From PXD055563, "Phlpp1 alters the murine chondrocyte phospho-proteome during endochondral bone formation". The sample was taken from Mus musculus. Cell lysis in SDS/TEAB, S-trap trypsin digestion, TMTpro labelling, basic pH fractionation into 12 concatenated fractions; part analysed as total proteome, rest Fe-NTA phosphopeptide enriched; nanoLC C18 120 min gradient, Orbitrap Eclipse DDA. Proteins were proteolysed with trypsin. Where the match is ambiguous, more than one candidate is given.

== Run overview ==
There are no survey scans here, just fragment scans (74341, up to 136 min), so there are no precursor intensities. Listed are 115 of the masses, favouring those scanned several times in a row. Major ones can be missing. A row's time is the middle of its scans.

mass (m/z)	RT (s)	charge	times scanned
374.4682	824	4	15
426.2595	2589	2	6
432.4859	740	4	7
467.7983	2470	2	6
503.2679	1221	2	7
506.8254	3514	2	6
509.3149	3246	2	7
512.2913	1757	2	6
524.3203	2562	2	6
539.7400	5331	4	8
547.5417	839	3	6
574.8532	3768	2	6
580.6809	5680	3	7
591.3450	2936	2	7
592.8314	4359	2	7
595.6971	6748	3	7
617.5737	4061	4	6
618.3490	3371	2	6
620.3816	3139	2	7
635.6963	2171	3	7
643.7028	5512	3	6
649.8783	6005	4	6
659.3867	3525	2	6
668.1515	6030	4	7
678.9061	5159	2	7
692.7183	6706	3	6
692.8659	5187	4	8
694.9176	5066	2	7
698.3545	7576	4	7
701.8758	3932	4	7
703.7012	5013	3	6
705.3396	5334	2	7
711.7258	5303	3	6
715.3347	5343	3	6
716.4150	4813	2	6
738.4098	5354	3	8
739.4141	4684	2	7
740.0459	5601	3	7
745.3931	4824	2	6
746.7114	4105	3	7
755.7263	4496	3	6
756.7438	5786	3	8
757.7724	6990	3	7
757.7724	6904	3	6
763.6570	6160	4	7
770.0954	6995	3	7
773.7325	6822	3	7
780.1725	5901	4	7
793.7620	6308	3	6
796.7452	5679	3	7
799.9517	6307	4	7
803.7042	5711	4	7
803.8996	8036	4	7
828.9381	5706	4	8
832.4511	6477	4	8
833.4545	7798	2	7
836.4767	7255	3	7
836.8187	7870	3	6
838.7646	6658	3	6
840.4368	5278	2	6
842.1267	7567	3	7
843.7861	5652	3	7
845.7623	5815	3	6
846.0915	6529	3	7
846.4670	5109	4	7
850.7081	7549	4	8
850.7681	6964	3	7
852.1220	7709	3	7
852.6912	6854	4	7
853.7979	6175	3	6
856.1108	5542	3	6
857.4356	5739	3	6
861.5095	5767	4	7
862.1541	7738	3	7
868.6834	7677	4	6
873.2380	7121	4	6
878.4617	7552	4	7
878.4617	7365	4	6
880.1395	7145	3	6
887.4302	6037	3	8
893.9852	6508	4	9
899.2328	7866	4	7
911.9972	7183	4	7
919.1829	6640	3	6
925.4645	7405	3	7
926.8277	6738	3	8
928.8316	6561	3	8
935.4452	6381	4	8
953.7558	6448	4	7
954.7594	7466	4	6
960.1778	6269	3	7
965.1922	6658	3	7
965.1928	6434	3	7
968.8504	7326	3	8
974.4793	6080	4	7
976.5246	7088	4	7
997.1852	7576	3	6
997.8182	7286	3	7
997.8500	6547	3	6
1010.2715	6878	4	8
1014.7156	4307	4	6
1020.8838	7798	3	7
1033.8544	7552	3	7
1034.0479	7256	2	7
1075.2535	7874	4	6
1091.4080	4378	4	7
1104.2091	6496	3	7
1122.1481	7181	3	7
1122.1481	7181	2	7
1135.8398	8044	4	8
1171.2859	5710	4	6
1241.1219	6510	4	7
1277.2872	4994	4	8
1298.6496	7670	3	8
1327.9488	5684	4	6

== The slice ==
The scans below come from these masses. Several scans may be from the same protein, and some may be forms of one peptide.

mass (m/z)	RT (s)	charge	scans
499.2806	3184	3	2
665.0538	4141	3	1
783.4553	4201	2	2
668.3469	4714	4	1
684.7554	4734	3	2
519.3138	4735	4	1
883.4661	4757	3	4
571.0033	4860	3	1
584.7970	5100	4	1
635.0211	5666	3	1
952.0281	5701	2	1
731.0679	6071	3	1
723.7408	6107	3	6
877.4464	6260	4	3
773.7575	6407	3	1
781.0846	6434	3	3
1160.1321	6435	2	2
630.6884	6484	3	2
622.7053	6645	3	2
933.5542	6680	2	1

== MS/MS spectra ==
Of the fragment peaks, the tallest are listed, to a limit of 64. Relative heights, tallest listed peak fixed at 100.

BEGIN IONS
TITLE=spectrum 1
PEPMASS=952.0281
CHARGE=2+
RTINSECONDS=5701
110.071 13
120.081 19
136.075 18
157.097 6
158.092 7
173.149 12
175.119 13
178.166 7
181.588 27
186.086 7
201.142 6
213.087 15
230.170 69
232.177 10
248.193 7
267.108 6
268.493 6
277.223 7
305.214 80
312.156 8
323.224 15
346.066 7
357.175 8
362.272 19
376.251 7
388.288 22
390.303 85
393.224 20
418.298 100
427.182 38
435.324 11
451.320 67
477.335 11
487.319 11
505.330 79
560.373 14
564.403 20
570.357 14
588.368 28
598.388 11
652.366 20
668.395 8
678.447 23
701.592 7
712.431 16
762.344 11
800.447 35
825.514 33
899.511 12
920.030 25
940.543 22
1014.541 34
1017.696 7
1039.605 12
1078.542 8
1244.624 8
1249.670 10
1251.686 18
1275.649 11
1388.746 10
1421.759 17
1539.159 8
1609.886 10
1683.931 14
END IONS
Peak identities: {"immonium F": 120.081, "tag ion": 305.214, "PDV internal": 312.156, "a1": 390.303, "b1": 418.298, "PDVD internal": 427.182, "y1": 451.320, "a2": 477.335, "b2-H2O": 487.319, "b2": 505.330, "b3-CH4SO": 588.368, "y2": 598.388, "b3": 652.366, "y3": 712.431, "b5-CH4SO": 800.447, "y4": 825.514, "b6-CH4SO": 899.511, "p-CH4SO^2": 920.030, "y5": 940.543, "b7-CH4SO": 1014.541, "y6": 1039.605, "b7": 1078.542, "y8": 1251.686, "b10-CH4SO": 1388.746, "y10-CH4SO": 1421.759}
Candidate peptides:
1) [TMTpro]-ISM[Oxidation]PDVDLNFK[TMTpro]	60%
2) [TMTpro]-ISM[Oxidation]PDVDFNLK[TMTpro]	25%
3) [TMTpro]-ISM[Oxidation]PDVDFNIK[TMTpro]	5%

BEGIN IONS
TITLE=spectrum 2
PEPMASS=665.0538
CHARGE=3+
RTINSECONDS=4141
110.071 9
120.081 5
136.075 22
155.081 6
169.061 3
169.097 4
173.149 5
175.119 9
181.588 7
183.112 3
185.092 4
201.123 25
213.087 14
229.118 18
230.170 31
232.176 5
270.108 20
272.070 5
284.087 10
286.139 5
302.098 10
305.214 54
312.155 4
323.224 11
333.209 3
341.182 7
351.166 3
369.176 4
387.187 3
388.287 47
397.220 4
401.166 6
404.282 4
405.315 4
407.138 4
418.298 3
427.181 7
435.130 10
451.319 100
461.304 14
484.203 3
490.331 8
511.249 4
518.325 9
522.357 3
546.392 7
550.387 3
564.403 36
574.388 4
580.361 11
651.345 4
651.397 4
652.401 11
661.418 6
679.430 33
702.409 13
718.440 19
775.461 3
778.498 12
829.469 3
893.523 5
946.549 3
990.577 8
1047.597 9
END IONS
Peak identities: {"a2": 201.123, "b2": 229.118, "GPD internal": 270.108, "EGD-H2O internal": 284.087, "b3": 286.139, "EGD internal": 302.098, "tag ion": 305.214, "PDV internal": 312.155, "GPDV internal": 369.176, "b4": 401.166, "PDVD internal": 427.181, "y1": 451.319, "y2-H2O": 546.392, "y2": 564.403, "y3-H2O": 661.418, "y3": 679.430, "K[TMTpro]GPD internal": 702.409, "GDLK[TMTpro] internal": 718.440, "y4": 778.498, "y5": 893.523, "b6": 946.549, "y6": 990.577, "y7": 1047.597}
Candidate peptides:
1) VEGDLK[TMTpro]GPDVDIK[TMTpro]	99%
From: AHNAK nucleoprotein (Ahnak, E9Q616)

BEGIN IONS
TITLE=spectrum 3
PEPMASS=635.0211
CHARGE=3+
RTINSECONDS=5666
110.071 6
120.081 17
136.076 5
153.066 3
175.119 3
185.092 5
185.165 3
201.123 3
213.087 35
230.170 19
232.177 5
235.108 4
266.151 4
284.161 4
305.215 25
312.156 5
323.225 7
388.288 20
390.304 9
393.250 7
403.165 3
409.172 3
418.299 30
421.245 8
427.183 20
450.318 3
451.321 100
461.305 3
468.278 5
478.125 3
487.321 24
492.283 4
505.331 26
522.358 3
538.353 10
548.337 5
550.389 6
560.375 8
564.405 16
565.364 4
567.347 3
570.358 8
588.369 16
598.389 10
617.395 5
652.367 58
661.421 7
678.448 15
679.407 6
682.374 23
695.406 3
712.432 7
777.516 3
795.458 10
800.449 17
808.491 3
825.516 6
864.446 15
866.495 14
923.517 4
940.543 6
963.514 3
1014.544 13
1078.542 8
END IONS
Peak identities: {"immonium F": 120.081, "PD-CO internal": 185.092, "PD internal": 213.087, "tag ion": 305.215, "PDV internal": 312.156, "a1": 390.304, "b1": 418.299, "PDVD internal": 427.183, "y1": 451.321, "b2-H2O": 487.321, "b2": 505.331, "b3-CH4SO": 588.369, "y2": 598.389, "b3": 652.367, "y3-NH3": 695.406, "y3": 712.432, "b5-CH4SO": 800.449, "y4-NH3": 808.491, "y4": 825.516, "b5": 864.446, "y5-NH3": 923.517, "y5": 940.543, "b6": 963.514, "b7-CH4SO": 1014.544, "b7": 1078.542}
Candidate peptides:
1) [TMTpro]-ISM[Oxidation]PDVDLNFK[TMTpro]	55%
2) [TMTpro]-ISM[Oxidation]PDVDFNLK[TMTpro]	25%
3) [TMTpro]-ISM[Oxidation]PDVDFNIK[TMTpro]	5%

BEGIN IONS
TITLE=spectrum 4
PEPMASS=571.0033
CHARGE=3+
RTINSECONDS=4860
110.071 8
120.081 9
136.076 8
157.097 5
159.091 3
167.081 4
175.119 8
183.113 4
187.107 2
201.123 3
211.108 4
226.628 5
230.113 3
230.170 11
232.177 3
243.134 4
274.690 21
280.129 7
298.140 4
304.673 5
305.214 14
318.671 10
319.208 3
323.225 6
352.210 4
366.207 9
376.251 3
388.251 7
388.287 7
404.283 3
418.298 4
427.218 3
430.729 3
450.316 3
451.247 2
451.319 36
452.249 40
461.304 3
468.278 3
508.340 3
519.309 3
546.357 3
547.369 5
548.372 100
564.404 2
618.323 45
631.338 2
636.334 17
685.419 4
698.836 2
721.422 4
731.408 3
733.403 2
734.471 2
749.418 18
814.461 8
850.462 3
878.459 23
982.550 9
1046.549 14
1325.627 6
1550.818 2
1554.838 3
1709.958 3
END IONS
Peak identities: {"SL-H2O internal": 183.113, "VS internal": 187.107, "SL internal": 201.123, "LE internal": 243.134, "y2^2": 274.690, "tag ion": 305.214, "PSLE internal": 427.218, "y1": 451.319, "b1": 452.249, "y2": 548.372, "b3-H2O": 618.323, "b3": 636.334, "b4-CH4SO": 685.419, "a4": 721.422, "b4-H2O": 731.408, "y4": 734.471, "b4": 749.418, "b5-CH4SO": 814.461, "a5": 850.462, "b5": 878.459, "b7-H2O": 1046.549}
Candidate peptides:
1) [TMTpro]-M[Oxidation]PSLEVSVPK[TMTpro]	99%
From: AHNAK nucleoprotein (Ahnak, E9Q616)

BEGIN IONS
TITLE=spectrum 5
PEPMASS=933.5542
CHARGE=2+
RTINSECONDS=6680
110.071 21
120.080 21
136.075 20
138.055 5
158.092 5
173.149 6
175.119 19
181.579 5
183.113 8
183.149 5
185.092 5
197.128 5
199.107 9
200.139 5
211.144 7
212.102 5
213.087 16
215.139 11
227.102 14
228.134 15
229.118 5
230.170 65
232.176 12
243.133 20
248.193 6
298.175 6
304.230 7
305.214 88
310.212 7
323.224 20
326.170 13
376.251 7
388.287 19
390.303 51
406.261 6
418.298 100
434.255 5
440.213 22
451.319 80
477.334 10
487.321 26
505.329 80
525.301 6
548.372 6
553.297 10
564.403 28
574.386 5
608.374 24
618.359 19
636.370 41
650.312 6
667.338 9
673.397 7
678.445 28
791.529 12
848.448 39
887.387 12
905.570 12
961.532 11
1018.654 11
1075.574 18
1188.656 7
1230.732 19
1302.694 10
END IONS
Peak identities: {"PD-CO internal": 185.092, "LN-CO internal": 200.139, "PD internal": 213.087, "LN internal": 228.134, "DL internal": 229.118, "tag ion": 305.214, "PDL internal": 326.170, "a1": 390.303, "b1": 418.298, "PDLN internal": 440.213, "y1": 451.319, "a2": 477.334, "b2-H2O": 487.321, "b2": 505.329, "PDLNL internal": 553.297, "y2": 564.403, "a3": 608.374, "b3-H2O": 618.359, "b3": 636.370, "PDLNLN internal": 667.338, "y3": 678.445, "y4": 791.529, "b5": 848.448, "y5": 905.570, "b6": 961.532, "y6": 1018.654, "b7": 1075.574, "b8": 1188.656, "y8": 1230.732, "b9": 1302.694}
Candidate peptides:
1) [TMTpro]-ISMPDLNLNLK[TMTpro]	99%
From: AHNAK nucleoprotein (Ahnak, E9Q616)

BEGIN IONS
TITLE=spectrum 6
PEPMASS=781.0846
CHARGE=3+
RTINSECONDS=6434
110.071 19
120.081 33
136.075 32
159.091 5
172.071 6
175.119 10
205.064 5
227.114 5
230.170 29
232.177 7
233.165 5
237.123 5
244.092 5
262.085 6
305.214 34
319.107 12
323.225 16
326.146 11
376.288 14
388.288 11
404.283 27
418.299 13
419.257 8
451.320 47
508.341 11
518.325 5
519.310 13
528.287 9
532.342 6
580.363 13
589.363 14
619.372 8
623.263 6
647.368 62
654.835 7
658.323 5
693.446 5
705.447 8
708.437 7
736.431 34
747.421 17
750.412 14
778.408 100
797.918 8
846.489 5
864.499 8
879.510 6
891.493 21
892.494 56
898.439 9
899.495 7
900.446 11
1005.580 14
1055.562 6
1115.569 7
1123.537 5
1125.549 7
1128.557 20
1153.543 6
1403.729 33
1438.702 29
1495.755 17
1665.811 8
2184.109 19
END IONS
Peak identities: {"immonium F": 120.081, "immonium Y": 136.075, "tag ion": 305.214, "b1": 419.257, "y1": 451.320, "b2": 532.342, "y2": 580.363, "b3": 589.363, "y3": 693.446, "a4": 708.437, "b4": 736.431, "y5": 879.510, "b5": 899.495, "b7": 1115.569}
Candidate peptides:
1) [TMTpro]-NLGFYTDQAFGELEK[TMTpro] isolated at M+1	90%

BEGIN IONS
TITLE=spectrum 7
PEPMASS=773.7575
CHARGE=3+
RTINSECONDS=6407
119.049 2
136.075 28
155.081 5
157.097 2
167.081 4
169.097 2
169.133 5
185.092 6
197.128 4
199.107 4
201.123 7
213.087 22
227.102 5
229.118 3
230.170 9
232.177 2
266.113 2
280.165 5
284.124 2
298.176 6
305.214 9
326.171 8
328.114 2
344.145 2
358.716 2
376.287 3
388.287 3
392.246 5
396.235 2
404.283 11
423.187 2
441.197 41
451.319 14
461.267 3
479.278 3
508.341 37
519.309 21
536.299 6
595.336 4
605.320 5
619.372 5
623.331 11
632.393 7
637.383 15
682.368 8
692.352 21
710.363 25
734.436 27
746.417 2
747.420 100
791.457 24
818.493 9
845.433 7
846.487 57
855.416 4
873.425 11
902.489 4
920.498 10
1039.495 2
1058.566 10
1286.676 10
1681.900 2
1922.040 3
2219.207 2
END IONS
Peak identities: {"GP internal": 155.081, "VP-CO internal": 169.133, "PD-CO internal": 185.092, "VP internal": 197.128, "PE-CO internal": 199.107, "DI-CO internal": 201.123, "PD internal": 213.087, "PE internal": 227.102, "DI internal": 229.118, "EGP-H2O internal": 266.113, "EGP internal": 284.124, "tag ion": 305.214, "PDL internal": 326.171, "DID internal": 344.145, "y4-H2O^2": 358.716, "a1": 376.287, "y5^2": 396.235, "b1": 404.283, "PDLD internal": 441.197, "y1": 451.319, "y2": 508.341, "b2": 519.309, "y3-H2O": 619.372, "b3": 632.393, "y3": 637.383, "y4": 734.436, "b4": 747.420, "y5": 791.457, "a5": 818.493, "b5": 846.487, "y6-H2O": 902.489, "y6": 920.498, "b7": 1058.566, "b9": 1286.676}
Candidate peptides:
1) [TMTpro]-VDIDVPDLDIEGPEGK[TMTpro]	99%
From: AHNAK nucleoprotein (Ahnak, E9Q616)

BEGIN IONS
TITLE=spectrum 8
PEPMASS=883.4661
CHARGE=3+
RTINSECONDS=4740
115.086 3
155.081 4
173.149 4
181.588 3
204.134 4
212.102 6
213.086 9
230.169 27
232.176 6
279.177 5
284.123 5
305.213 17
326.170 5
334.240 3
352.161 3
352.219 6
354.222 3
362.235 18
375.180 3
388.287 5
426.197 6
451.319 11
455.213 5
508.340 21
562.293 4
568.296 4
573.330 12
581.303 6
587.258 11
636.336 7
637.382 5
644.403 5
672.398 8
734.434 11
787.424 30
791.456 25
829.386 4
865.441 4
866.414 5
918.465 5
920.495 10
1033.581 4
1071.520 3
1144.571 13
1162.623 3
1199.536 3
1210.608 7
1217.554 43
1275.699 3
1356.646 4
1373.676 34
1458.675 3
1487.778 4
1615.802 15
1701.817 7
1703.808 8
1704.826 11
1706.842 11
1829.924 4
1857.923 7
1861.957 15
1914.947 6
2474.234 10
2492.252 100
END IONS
Peak identities: {"GP internal": 155.081, "PN internal": 212.102, "PD internal": 213.086, "EGP internal": 284.123, "tag ion": 305.213, "PDI internal": 326.170, "a1": 334.240, "b1": 362.235, "MSR internal": 375.180, "PNVD internal": 426.197, "y1": 451.319, "PDIE internal": 455.213, "y2": 508.340, "PDIEI internal": 568.296, "b3": 573.330, "b8^2": 581.303, "y3": 637.382, "a4": 644.403, "b4": 672.398, "y4": 734.434, "b5": 787.424, "y5": 791.456, "b6": 918.465, "y6": 920.495, "y7": 1033.581, "b8-NH3": 1144.571, "y8": 1162.623, "y9": 1275.699, "b10-NH3": 1356.646, "b10": 1373.676, "y11": 1487.778, "b12": 1615.802, "a14": 1829.924, "b14": 1857.923, "y14": 1861.957, "b15": 1914.947}
Candidate peptides:
1) [TMTpro]-GPNVDMSRPDIEIEGPEGK[TMTpro]	99%
From: AHNAK nucleoprotein (Ahnak, E9Q616)

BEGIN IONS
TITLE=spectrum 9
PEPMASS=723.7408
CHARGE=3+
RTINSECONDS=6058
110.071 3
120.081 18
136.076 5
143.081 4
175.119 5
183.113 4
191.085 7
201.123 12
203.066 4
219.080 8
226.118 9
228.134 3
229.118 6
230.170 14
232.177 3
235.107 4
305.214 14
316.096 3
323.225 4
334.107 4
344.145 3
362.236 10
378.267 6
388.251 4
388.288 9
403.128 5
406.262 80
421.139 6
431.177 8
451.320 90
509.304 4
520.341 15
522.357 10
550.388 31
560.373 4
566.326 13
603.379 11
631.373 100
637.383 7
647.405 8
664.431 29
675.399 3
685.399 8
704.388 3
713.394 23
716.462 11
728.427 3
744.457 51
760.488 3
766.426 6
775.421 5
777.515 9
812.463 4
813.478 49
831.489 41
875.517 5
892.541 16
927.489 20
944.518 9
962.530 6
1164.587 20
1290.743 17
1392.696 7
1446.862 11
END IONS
Peak identities: {"IS-H2O internal": 183.113, "SM-CO internal": 191.085, "IS internal": 201.123, "SD internal": 203.066, "SM internal": 219.080, "PQ internal": 226.118, "LN internal": 228.134, "DI internal": 229.118, "tag ion": 305.214, "MSD-H2O internal": 316.096, "MSD internal": 334.107, "DID internal": 344.145, "a1": 378.267, "b1": 406.262, "SMSD internal": 421.139, "SDID internal": 431.177, "y1": 451.320, "y2": 550.388, "a3": 603.379, "b3": 631.373, "y3-NH3": 647.405, "y3": 664.431, "a4": 716.462, "b4": 744.457, "y4-NH3": 760.488, "y4": 777.515, "b5-H2O": 813.478, "b5": 831.489, "y5-NH3": 875.517, "y5": 892.541, "b6-H2O": 944.518, "b6": 962.530, "b8": 1164.587, "b10": 1392.696}
Candidate peptides:
1) [TMTpro]-TPQISMSDIDLNVK[TMTpro]	99%
From: AHNAK nucleoprotein (Ahnak, E9Q616)
Apparently also in the isolation window: [TMTpro]-GFGFVDFNSEEDAK[TMTpro], 3+, precursor 724.04. Ions: b2 509.304, y2 522.357, b3 566.326, y3 637.383, b4 713.394, y4 766.426, b5 812.463, b6 927.489

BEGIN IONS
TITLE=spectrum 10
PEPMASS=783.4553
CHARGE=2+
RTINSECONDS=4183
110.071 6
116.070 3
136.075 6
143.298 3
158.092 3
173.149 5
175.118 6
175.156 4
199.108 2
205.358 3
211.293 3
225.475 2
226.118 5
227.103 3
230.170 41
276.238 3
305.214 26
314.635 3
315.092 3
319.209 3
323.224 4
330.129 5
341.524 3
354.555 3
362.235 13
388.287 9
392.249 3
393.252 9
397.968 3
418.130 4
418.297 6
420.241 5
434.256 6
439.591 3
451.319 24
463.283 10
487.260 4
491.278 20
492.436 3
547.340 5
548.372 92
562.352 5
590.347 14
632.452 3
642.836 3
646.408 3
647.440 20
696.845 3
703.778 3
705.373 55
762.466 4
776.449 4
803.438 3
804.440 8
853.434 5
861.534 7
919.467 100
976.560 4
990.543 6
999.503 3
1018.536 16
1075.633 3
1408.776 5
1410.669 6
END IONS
Peak identities: {"tag ion": 305.214, "DVD internal": 330.129, "b1": 362.235, "y1": 451.319, "a2": 463.283, "b2": 491.278, "y2": 548.372, "a3": 562.352, "b3": 590.347, "y3": 647.440, "b4": 705.373, "y4": 762.466, "a5": 776.449, "b5": 804.440, "y5": 861.534, "b6": 919.467, "y6": 976.560, "a7": 990.543, "b7": 1018.536, "y7": 1075.633}
Candidate peptides:
1) [TMTpro]-GEVDVDVPK[TMTpro]	99%
From: AHNAK nucleoprotein (Ahnak, E9Q616)

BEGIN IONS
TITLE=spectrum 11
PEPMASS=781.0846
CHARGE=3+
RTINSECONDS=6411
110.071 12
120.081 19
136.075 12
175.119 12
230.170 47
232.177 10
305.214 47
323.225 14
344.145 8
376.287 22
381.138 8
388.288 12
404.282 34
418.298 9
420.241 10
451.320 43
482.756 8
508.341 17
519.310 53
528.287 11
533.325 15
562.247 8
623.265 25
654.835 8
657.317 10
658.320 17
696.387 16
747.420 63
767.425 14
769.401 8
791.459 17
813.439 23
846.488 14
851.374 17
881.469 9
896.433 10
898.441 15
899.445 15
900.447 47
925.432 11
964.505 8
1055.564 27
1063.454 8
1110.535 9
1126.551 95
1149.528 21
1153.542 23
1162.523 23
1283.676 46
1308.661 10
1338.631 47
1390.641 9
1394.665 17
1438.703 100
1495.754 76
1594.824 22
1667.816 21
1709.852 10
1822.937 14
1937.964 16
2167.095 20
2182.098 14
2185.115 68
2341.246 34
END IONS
Relative to scan 7, this peptide measures about 21.98 Da heavier. Recurring here: that scan's b1, b2, b4, b5, y1 and y2. Shifted by that mass: that scan's y5 to 813.439.
Peak identities: {"tag ion": 305.214, "DID internal": 344.145, "a1": 376.287, "b1": 404.282, "y1": 451.320, "y2": 508.341, "b2": 519.310, "y7^2": 528.287, "b4": 747.420, "y5": 813.439, "b5": 846.488, "y7": 1055.564, "y9": 1283.676, "y11": 1495.754, "y12": 1594.824, "y13": 1709.852, "y14": 1822.937, "y15": 1937.964, "p": 2341.246}
Candidate peptides:
1) [TMTpro]-VDIDVPDLDIEGPEGK[TMTpro], carrying a sodium ion in place of a proton (+21.982 Da) at an undetermined site	90%
From: AHNAK nucleoprotein (Ahnak, E9Q616)

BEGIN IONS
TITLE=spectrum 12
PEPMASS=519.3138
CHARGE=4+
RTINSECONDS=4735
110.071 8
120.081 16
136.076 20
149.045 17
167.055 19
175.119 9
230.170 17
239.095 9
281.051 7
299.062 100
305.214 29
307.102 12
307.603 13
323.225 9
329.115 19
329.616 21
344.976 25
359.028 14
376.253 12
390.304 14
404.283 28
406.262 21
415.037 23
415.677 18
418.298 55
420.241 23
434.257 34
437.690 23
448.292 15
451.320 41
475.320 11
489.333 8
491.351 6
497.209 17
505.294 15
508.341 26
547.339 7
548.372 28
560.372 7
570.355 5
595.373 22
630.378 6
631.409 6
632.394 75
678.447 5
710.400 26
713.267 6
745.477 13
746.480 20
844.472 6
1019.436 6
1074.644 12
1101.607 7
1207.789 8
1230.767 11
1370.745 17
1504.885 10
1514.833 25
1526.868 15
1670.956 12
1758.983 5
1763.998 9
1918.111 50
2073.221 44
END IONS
Peak identities: {"tag ion": 305.214, "b1": 404.283, "y1": 451.320, "y2": 548.372, "b3": 630.378, "b5": 844.472, "y5": 1230.767, "b8": 1526.868, "y9": 1670.956}
Candidate peptides:
1) [TMTpro]-VPEVDIK[TMTpro]DPK[TMTpro] plus a sodium ion in place of a proton (+21.982 Da), site not determined	40%
From: AHNAK nucleoprotein (Ahnak, E9Q616), if the peptide is right

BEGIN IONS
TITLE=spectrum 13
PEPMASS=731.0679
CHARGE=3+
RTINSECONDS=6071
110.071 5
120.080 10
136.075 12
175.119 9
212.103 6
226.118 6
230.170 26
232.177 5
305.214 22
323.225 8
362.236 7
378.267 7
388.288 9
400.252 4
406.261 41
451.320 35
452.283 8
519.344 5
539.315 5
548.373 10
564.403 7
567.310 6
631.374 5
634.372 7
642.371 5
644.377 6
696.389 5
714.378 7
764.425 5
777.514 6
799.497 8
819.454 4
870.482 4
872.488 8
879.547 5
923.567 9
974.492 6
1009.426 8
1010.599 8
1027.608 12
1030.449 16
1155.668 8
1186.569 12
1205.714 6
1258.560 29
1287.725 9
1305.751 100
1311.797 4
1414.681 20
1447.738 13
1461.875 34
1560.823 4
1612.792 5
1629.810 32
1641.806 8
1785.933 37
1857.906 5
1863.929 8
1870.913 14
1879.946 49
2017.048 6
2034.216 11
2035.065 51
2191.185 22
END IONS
Compared with scan 9, the neutral mass is about 21.98 Da heavier. The peaks in common include scan 9's b1, b3, y1 and y4. Shifted by that mass: scan 9's b8 to 1186.569, b10 to 1414.681.
Peak identities: {"tag ion": 305.214, "a1": 378.267, "b1": 406.261, "y1": 451.320, "b3": 631.374, "y4": 777.514, "b8": 1186.569, "b10": 1414.681, "y10": 1447.738, "y11": 1560.823, "b12": 1641.806, "y13": 1785.933, "p": 2191.185}
Candidate peptides:
1) [TMTpro]-TPQISMSDIDLNVK[TMTpro] plus a sodium ion in place of a proton (+21.982 Da), site not determined	90%
From: AHNAK nucleoprotein (Ahnak, E9Q616)

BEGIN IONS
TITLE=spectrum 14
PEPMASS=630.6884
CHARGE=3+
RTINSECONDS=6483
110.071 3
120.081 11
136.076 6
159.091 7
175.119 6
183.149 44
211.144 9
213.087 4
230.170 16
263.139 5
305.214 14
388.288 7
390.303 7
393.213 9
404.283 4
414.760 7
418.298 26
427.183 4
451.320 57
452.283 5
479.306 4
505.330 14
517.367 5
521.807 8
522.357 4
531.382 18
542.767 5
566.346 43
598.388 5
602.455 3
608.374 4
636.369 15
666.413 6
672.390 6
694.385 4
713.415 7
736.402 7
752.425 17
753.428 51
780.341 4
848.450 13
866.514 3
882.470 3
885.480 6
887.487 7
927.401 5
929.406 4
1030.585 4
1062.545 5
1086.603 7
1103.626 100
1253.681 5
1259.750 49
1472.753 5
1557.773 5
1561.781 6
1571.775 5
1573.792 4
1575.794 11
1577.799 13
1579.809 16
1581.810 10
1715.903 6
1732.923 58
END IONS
Peak identities: {"tag ion": 305.214, "a1": 390.303, "y4^2": 414.760, "b1": 418.298, "y1": 451.320, "b2": 505.330, "y6^2": 521.807, "a3": 608.374, "b3": 636.369, "b5": 848.450, "b7": 1062.545, "y10": 1472.753}
Candidate peptides:
1) [TMTpro]-ISMPDVDLELK[TMTpro] with a sodium ion in place of a proton (+21.982 Da) (unlocalised)	90%
From: AHNAK nucleoprotein (Ahnak, E9Q616)

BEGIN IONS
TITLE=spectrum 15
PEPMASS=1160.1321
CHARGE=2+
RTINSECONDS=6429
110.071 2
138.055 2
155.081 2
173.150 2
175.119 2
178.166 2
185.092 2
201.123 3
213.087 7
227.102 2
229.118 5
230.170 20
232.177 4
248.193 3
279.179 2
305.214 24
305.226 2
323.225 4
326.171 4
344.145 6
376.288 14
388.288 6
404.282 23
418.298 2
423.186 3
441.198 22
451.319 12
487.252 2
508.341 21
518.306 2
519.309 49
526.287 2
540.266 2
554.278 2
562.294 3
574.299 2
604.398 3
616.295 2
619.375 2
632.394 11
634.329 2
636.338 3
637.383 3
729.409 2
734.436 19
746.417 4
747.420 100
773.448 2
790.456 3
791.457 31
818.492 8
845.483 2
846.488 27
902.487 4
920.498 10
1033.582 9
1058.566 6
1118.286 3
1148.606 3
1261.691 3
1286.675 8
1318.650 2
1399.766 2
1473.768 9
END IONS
Same neutral mass as scan 7, at another charge and at about the same time. The peaks in common include scan 7's b7, b9, y1, y2, y3, y4, y5 and y6.
Peak identities: {"GP internal": 155.081, "PD-CO internal": 185.092, "DI-CO internal": 201.123, "PD internal": 213.087, "PE internal": 227.102, "DI internal": 229.118, "tag ion": 305.214, "PDL internal": 326.171, "DID internal": 344.145, "a1": 376.288, "b1": 404.282, "PDLD internal": 441.198, "y1": 451.319, "y2": 508.341, "b2": 519.309, "PDLDI internal": 554.278, "a3": 604.398, "y3-H2O": 619.375, "b3": 632.394, "y3": 637.383, "b4-H2O": 729.409, "y4": 734.436, "b4": 747.420, "y5-H2O": 773.448, "y5": 791.457, "a5": 818.492, "b5": 846.488, "y6-H2O": 902.487, "y6": 920.498, "y7": 1033.582, "b7": 1058.566, "y8": 1148.606, "y9": 1261.691, "b9": 1286.675, "b10": 1399.766, "y11": 1473.768}
Candidate peptides:
1) [TMTpro]-VDIDVPDLDIEGPEGK[TMTpro]	99%
From: AHNAK nucleoprotein (Ahnak, E9Q616)

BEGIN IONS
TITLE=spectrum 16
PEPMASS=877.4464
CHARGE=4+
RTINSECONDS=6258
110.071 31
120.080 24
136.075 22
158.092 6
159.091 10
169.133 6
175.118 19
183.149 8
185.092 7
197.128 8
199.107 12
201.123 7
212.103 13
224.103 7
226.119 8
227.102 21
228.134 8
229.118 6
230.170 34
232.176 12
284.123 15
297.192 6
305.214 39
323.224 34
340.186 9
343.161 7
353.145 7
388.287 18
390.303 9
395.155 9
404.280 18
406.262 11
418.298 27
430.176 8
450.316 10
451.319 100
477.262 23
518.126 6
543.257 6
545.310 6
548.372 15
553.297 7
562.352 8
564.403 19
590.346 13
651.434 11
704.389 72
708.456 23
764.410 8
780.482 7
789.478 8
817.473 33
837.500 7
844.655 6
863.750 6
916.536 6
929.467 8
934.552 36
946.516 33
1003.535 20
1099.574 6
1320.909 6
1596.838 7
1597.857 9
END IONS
Peak identities: {"PS internal": 185.092, "PE-CO internal": 199.107, "SL internal": 201.123, "PE internal": 227.102, "IN internal": 228.134, "DI internal": 229.118, "EGP internal": 284.123, "tag ion": 305.214, "PEL internal": 340.186, "DIN internal": 343.161, "PSMN internal": 430.176, "y1": 451.319, "b2": 477.262, "PSMNI internal": 543.257, "PELNV internal": 553.297, "a3": 562.352, "y2": 564.403, "b3": 590.346, "y3": 651.434, "b4": 704.389, "y4": 708.456, "a5": 789.478, "b5": 817.473, "y5": 837.500, "y6-H2O": 916.536, "y6": 934.552, "b6": 946.516, "b7": 1003.535}
Candidate peptides:
1) [TMTpro]-GDINIEGPSMNIEGPELNVEC[Carbamidomethyl]PEGSLK[TMTpro]	90%
From: AHNAK nucleoprotein (Ahnak, E9Q616)

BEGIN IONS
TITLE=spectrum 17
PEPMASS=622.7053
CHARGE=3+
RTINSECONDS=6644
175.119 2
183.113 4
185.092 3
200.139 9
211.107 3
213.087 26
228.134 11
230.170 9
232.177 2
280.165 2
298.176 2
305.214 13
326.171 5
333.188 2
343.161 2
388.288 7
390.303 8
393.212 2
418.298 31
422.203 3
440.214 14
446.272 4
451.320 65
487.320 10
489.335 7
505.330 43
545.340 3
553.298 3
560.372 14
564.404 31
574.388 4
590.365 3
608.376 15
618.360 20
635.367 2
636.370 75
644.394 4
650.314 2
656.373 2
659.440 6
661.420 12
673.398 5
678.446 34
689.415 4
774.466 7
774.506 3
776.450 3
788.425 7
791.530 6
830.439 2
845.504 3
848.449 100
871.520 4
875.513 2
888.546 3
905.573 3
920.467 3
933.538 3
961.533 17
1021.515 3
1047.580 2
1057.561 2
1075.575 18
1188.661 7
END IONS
Same neutral mass as scan 5, at another charge. The peaks in common include that scan's b6, b7, b8, y1, y2, y3, y4 and y5.
Peak identities: {"PD-CO internal": 185.092, "LN-CO internal": 200.139, "PD internal": 213.087, "LN internal": 228.134, "tag ion": 305.214, "PDL internal": 326.171, "DLN internal": 343.161, "a1": 390.303, "b1": 418.298, "PDLN internal": 440.214, "y1": 451.320, "b2-H2O": 487.320, "b2": 505.330, "PDLNL internal": 553.298, "y2": 564.404, "a3": 608.376, "b3-H2O": 618.360, "b3": 636.370, "y3-NH3": 661.420, "y3": 678.446, "y4-NH3": 774.506, "y4": 791.530, "b5-H2O": 830.439, "b5": 848.449, "y5-NH3": 888.546, "y5": 905.573, "a6": 933.538, "b6": 961.533, "a7": 1047.580, "b7-H2O": 1057.561, "b7": 1075.575, "b8": 1188.661}
Candidate peptides:
1) [TMTpro]-ISMPDLNLNLK[TMTpro]	99%
From: AHNAK nucleoprotein (Ahnak, E9Q616)

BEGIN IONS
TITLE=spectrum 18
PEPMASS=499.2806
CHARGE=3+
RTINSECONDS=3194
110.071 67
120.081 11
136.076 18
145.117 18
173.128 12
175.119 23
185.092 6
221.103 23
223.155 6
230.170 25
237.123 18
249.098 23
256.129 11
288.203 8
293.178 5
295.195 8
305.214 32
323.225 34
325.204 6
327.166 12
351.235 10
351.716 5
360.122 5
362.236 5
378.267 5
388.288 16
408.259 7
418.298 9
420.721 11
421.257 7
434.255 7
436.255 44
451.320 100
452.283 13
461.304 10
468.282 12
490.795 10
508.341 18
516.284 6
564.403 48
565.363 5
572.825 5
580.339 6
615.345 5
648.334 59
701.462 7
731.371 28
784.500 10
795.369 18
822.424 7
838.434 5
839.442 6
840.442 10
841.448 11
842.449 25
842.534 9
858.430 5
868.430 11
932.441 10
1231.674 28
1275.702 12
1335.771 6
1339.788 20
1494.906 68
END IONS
Peak identities: {"immonium H": 110.071, "tag ion": 305.214, "y3^2": 351.235, "PDM[Oxidation] internal": 360.122, "a1": 408.259, "b1": 436.255, "y1": 451.320, "y2": 564.403, "b3": 648.334, "y3": 701.462, "b4-CH4SO": 731.371, "y4-CH4SO": 784.500, "b4": 795.369, "b5-CH4SO": 868.430}
Candidate peptides:
1) [TMTpro]-MPDM[Oxidation]HIK[TMTpro]	98%
From: AHNAK nucleoprotein (Ahnak, E9Q616)

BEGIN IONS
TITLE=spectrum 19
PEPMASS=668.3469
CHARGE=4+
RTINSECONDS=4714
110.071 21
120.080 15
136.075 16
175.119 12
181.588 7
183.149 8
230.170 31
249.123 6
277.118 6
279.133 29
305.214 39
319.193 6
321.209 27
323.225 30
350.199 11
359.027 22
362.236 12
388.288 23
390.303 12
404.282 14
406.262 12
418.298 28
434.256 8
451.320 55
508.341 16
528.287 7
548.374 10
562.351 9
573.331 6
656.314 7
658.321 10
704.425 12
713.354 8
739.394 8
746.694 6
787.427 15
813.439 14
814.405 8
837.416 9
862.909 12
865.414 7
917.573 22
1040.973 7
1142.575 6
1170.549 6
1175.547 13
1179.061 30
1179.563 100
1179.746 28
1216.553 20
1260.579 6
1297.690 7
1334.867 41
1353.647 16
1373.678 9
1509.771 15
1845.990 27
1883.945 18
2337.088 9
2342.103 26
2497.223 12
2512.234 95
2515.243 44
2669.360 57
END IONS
Peak identities: {"tag ion": 305.214, "y3^2": 319.193, "b1": 362.236, "y1": 451.320, "y2": 508.341, "y7^2": 528.287, "b3": 573.331, "b5": 787.427, "y9": 1297.690, "b10": 1373.678, "y11": 1509.771, "y14": 1883.945}
Candidate peptides:
1) [TMTpro]-GPNVDMSRPDIEIEGPEGK[TMTpro] with a sodium ion in place of a proton (+21.982 Da); the site is not settled	40%
From: AHNAK nucleoprotein (Ahnak, E9Q616), if the peptide is right

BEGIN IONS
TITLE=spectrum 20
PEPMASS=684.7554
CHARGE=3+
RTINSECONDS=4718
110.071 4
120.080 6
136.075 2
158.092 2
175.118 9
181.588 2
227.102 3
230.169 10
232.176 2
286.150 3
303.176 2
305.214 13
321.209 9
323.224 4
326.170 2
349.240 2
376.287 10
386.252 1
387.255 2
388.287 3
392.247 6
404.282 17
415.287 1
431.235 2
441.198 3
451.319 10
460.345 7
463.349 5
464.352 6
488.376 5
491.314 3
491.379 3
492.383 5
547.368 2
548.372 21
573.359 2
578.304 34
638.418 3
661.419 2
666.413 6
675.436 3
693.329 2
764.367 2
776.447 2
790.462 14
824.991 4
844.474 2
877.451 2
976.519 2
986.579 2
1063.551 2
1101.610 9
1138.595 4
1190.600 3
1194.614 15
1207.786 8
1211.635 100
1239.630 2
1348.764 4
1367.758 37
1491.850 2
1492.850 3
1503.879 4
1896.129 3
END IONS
Peak identities: {"tag ion": 305.214, "a1": 376.287, "b1": 404.282, "y1": 451.319, "y2": 548.372, "y9^2": 824.991, "b5": 844.474}
Candidate peptides:
1) [TMTpro]-VPEVDIK[TMTpro]DPK[TMTpro]	90%
From: AHNAK nucleoprotein (Ahnak, E9Q616)
Apparently also in the isolation window: [TMTpro]-SVLADFQQR, 2+, precursor 684.38. Ions: y1 175.118, y2 303.176, y3 431.235, b2 491.314, y4 578.304, b4 675.436, y5 693.329, y6 764.367, b5 790.462, y7 877.451, y8 976.519

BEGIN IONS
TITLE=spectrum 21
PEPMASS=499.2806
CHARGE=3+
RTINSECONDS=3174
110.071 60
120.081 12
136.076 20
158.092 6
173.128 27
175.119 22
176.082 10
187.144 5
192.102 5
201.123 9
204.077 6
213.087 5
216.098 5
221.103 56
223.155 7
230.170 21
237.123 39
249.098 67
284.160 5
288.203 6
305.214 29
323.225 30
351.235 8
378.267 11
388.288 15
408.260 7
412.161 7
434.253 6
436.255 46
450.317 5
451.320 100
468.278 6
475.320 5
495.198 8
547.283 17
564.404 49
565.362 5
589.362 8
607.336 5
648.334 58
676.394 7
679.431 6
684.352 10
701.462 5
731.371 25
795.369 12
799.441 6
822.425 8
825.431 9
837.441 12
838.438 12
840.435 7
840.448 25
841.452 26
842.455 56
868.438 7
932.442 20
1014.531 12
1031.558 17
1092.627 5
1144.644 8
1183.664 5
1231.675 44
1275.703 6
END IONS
The same precursor as scan 18 and at about the same time. Recurring here: that scan's b1, b3, b4, y1, y2, y3 and y3^2.
Peak identities: {"immonium H": 110.071, "tag ion": 305.214, "y3^2": 351.235, "a1": 408.260, "b1": 436.255, "y1": 451.320, "y2": 564.404, "b3": 648.334, "y3": 701.462, "b4-CH4SO": 731.371, "b4": 795.369}
Candidate peptides:
1) [TMTpro]-MPDM[Oxidation]HIK[TMTpro]	98%
From: AHNAK nucleoprotein (Ahnak, E9Q616)

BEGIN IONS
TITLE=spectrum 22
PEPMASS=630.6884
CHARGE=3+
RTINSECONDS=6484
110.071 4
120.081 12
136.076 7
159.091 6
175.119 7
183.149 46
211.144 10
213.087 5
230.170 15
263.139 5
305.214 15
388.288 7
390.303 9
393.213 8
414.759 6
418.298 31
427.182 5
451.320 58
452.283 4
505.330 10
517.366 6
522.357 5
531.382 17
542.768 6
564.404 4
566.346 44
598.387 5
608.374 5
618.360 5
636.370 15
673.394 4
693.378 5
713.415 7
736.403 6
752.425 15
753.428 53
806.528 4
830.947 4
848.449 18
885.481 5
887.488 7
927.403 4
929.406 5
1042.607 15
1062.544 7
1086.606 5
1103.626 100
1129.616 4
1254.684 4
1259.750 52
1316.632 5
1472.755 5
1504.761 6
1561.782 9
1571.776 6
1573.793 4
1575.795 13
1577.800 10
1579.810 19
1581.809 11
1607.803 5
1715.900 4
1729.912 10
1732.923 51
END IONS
Same precursor as scan 14 and at about the same time. The peaks in common include scan 14's b1, b2, b3, b5, b7, y1, y4^2 and y10.
Peak identities: {"tag ion": 305.214, "a1": 390.303, "y4^2": 414.759, "b1": 418.298, "PDVD internal": 427.182, "y1": 451.320, "b2": 505.330, "y2": 564.404, "a3": 608.374, "b3-H2O": 618.360, "b3": 636.370, "b5": 848.449, "y6": 1042.607, "b7": 1062.544, "y8": 1254.684, "y10": 1472.755}
Candidate peptides:
1) [TMTpro]-ISMPDVDLELK[TMTpro] plus a sodium ion in place of a proton (+21.982 Da), site not determined	90%
From: AHNAK nucleoprotein (Ahnak, E9Q616)

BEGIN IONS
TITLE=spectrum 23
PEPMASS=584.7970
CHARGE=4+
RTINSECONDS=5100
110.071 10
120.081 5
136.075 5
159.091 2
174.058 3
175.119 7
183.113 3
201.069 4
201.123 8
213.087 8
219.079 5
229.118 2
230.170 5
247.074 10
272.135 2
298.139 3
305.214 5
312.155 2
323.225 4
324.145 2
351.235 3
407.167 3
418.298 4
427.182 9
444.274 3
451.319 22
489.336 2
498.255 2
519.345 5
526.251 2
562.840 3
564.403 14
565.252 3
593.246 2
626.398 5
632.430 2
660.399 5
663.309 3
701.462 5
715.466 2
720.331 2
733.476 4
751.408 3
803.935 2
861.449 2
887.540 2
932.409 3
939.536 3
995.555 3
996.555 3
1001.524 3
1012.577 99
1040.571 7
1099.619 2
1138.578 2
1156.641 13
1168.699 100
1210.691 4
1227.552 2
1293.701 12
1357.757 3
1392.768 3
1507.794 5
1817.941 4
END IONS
Peak identities: {"immonium H": 110.071, "immonium W": 159.091, "a2": 219.079, "b2": 247.074, "tag ion": 305.214, "PDV internal": 312.155, "y3^2": 351.235, "HGPD internal": 407.167, "PDVD internal": 427.182, "y4^2": 444.274, "y1": 451.319, "PDVDV internal": 526.251, "y2": 564.403, "PDVDVH internal": 663.309, "y3": 701.462, "y11^2": 803.935, "y12^2": 861.449, "y4": 887.540, "y6": 1099.619, "y7": 1156.641, "y8": 1293.701, "y9": 1392.768, "y10": 1507.794}
Candidate peptides:
1) MDISAPDVDVHGPDWHLK[TMTpro]	99%
From: AHNAK nucleoprotein (Ahnak, E9Q616)

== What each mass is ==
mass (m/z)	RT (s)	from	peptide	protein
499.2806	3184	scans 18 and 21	[TMTpro]-MPDM[Oxidation]HIK[TMTpro]	Ahnak
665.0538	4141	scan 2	VEGDLK[TMTpro]GPDVDIK[TMTpro]	Ahnak
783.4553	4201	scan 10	[TMTpro]-GEVDVDVPK[TMTpro]	Ahnak
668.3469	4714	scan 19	[TMTpro]-GPNVDMSRPDIEIEGPEGK[TMTpro] and a sodium ion in place of a proton (+21.982 Da), position not fixed by the fragments (only a guess)	Ahnak, if the peptide is right
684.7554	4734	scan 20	[TMTpro]-VPEVDIK[TMTpro]DPK[TMTpro]	Ahnak
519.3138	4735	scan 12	[TMTpro]-VPEVDIK[TMTpro]DPK[TMTpro] + a sodium ion in place of a proton (+21.982 Da) (site open) (only a guess)	Ahnak, if the peptide is right
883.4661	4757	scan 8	[TMTpro]-GPNVDMSRPDIEIEGPEGK[TMTpro]	Ahnak
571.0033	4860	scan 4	[TMTpro]-M[Oxidation]PSLEVSVPK[TMTpro]	Ahnak
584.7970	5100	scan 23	MDISAPDVDVHGPDWHLK[TMTpro]	Ahnak
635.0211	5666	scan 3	[TMTpro]-ISM[Oxidation]PDVDLNFK[TMTpro] (uncertain)	-
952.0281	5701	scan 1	[TMTpro]-ISM[Oxidation]PDVDLNFK[TMTpro] (uncertain)	-
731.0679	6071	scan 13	[TMTpro]-TPQISMSDIDLNVK[TMTpro] + a sodium ion in place of a proton (+21.982 Da) (site open)	Ahnak
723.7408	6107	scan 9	[TMTpro]-TPQISMSDIDLNVK[TMTpro]	Ahnak
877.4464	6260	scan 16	[TMTpro]-GDINIEGPSMNIEGPELNVEC[Carbamidomethyl]PEGSLK[TMTpro]	Ahnak
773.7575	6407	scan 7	[TMTpro]-VDIDVPDLDIEGPEGK[TMTpro]	Ahnak
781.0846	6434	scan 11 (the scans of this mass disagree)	[TMTpro]-VDIDVPDLDIEGPEGK[TMTpro], carrying a sodium ion in place of a proton (+21.982 Da) at an undetermined site	Ahnak
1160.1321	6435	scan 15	[TMTpro]-VDIDVPDLDIEGPEGK[TMTpro]	Ahnak
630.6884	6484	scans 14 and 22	[TMTpro]-ISMPDVDLELK[TMTpro] with a sodium ion in place of a proton (+21.982 Da) (unlocalised)	Ahnak
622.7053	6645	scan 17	[TMTpro]-ISMPDLNLNLK[TMTpro]	Ahnak
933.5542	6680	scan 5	[TMTpro]-ISMPDLNLNLK[TMTpro]	Ahnak

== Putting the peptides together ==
- Scans 2, 4, 5, 7, 8, 9, 10, 11, 13, 14, 15, 16, 17, 18, 20, 21, 22 and 23: 12 peptides of AHNAK nucleoprotein (Ahnak, E9Q616). These scans cover residues 1860-1875, 2386-2394, 2401-2419, 2716-2728, 2947-2957, 3229-3255, 3558-3567, 3948-3965, 4227-4233, 4294-4307, 4627-4637 and 4684-4693 of its 5656 residues. Scans 12 and 19 may belong here too.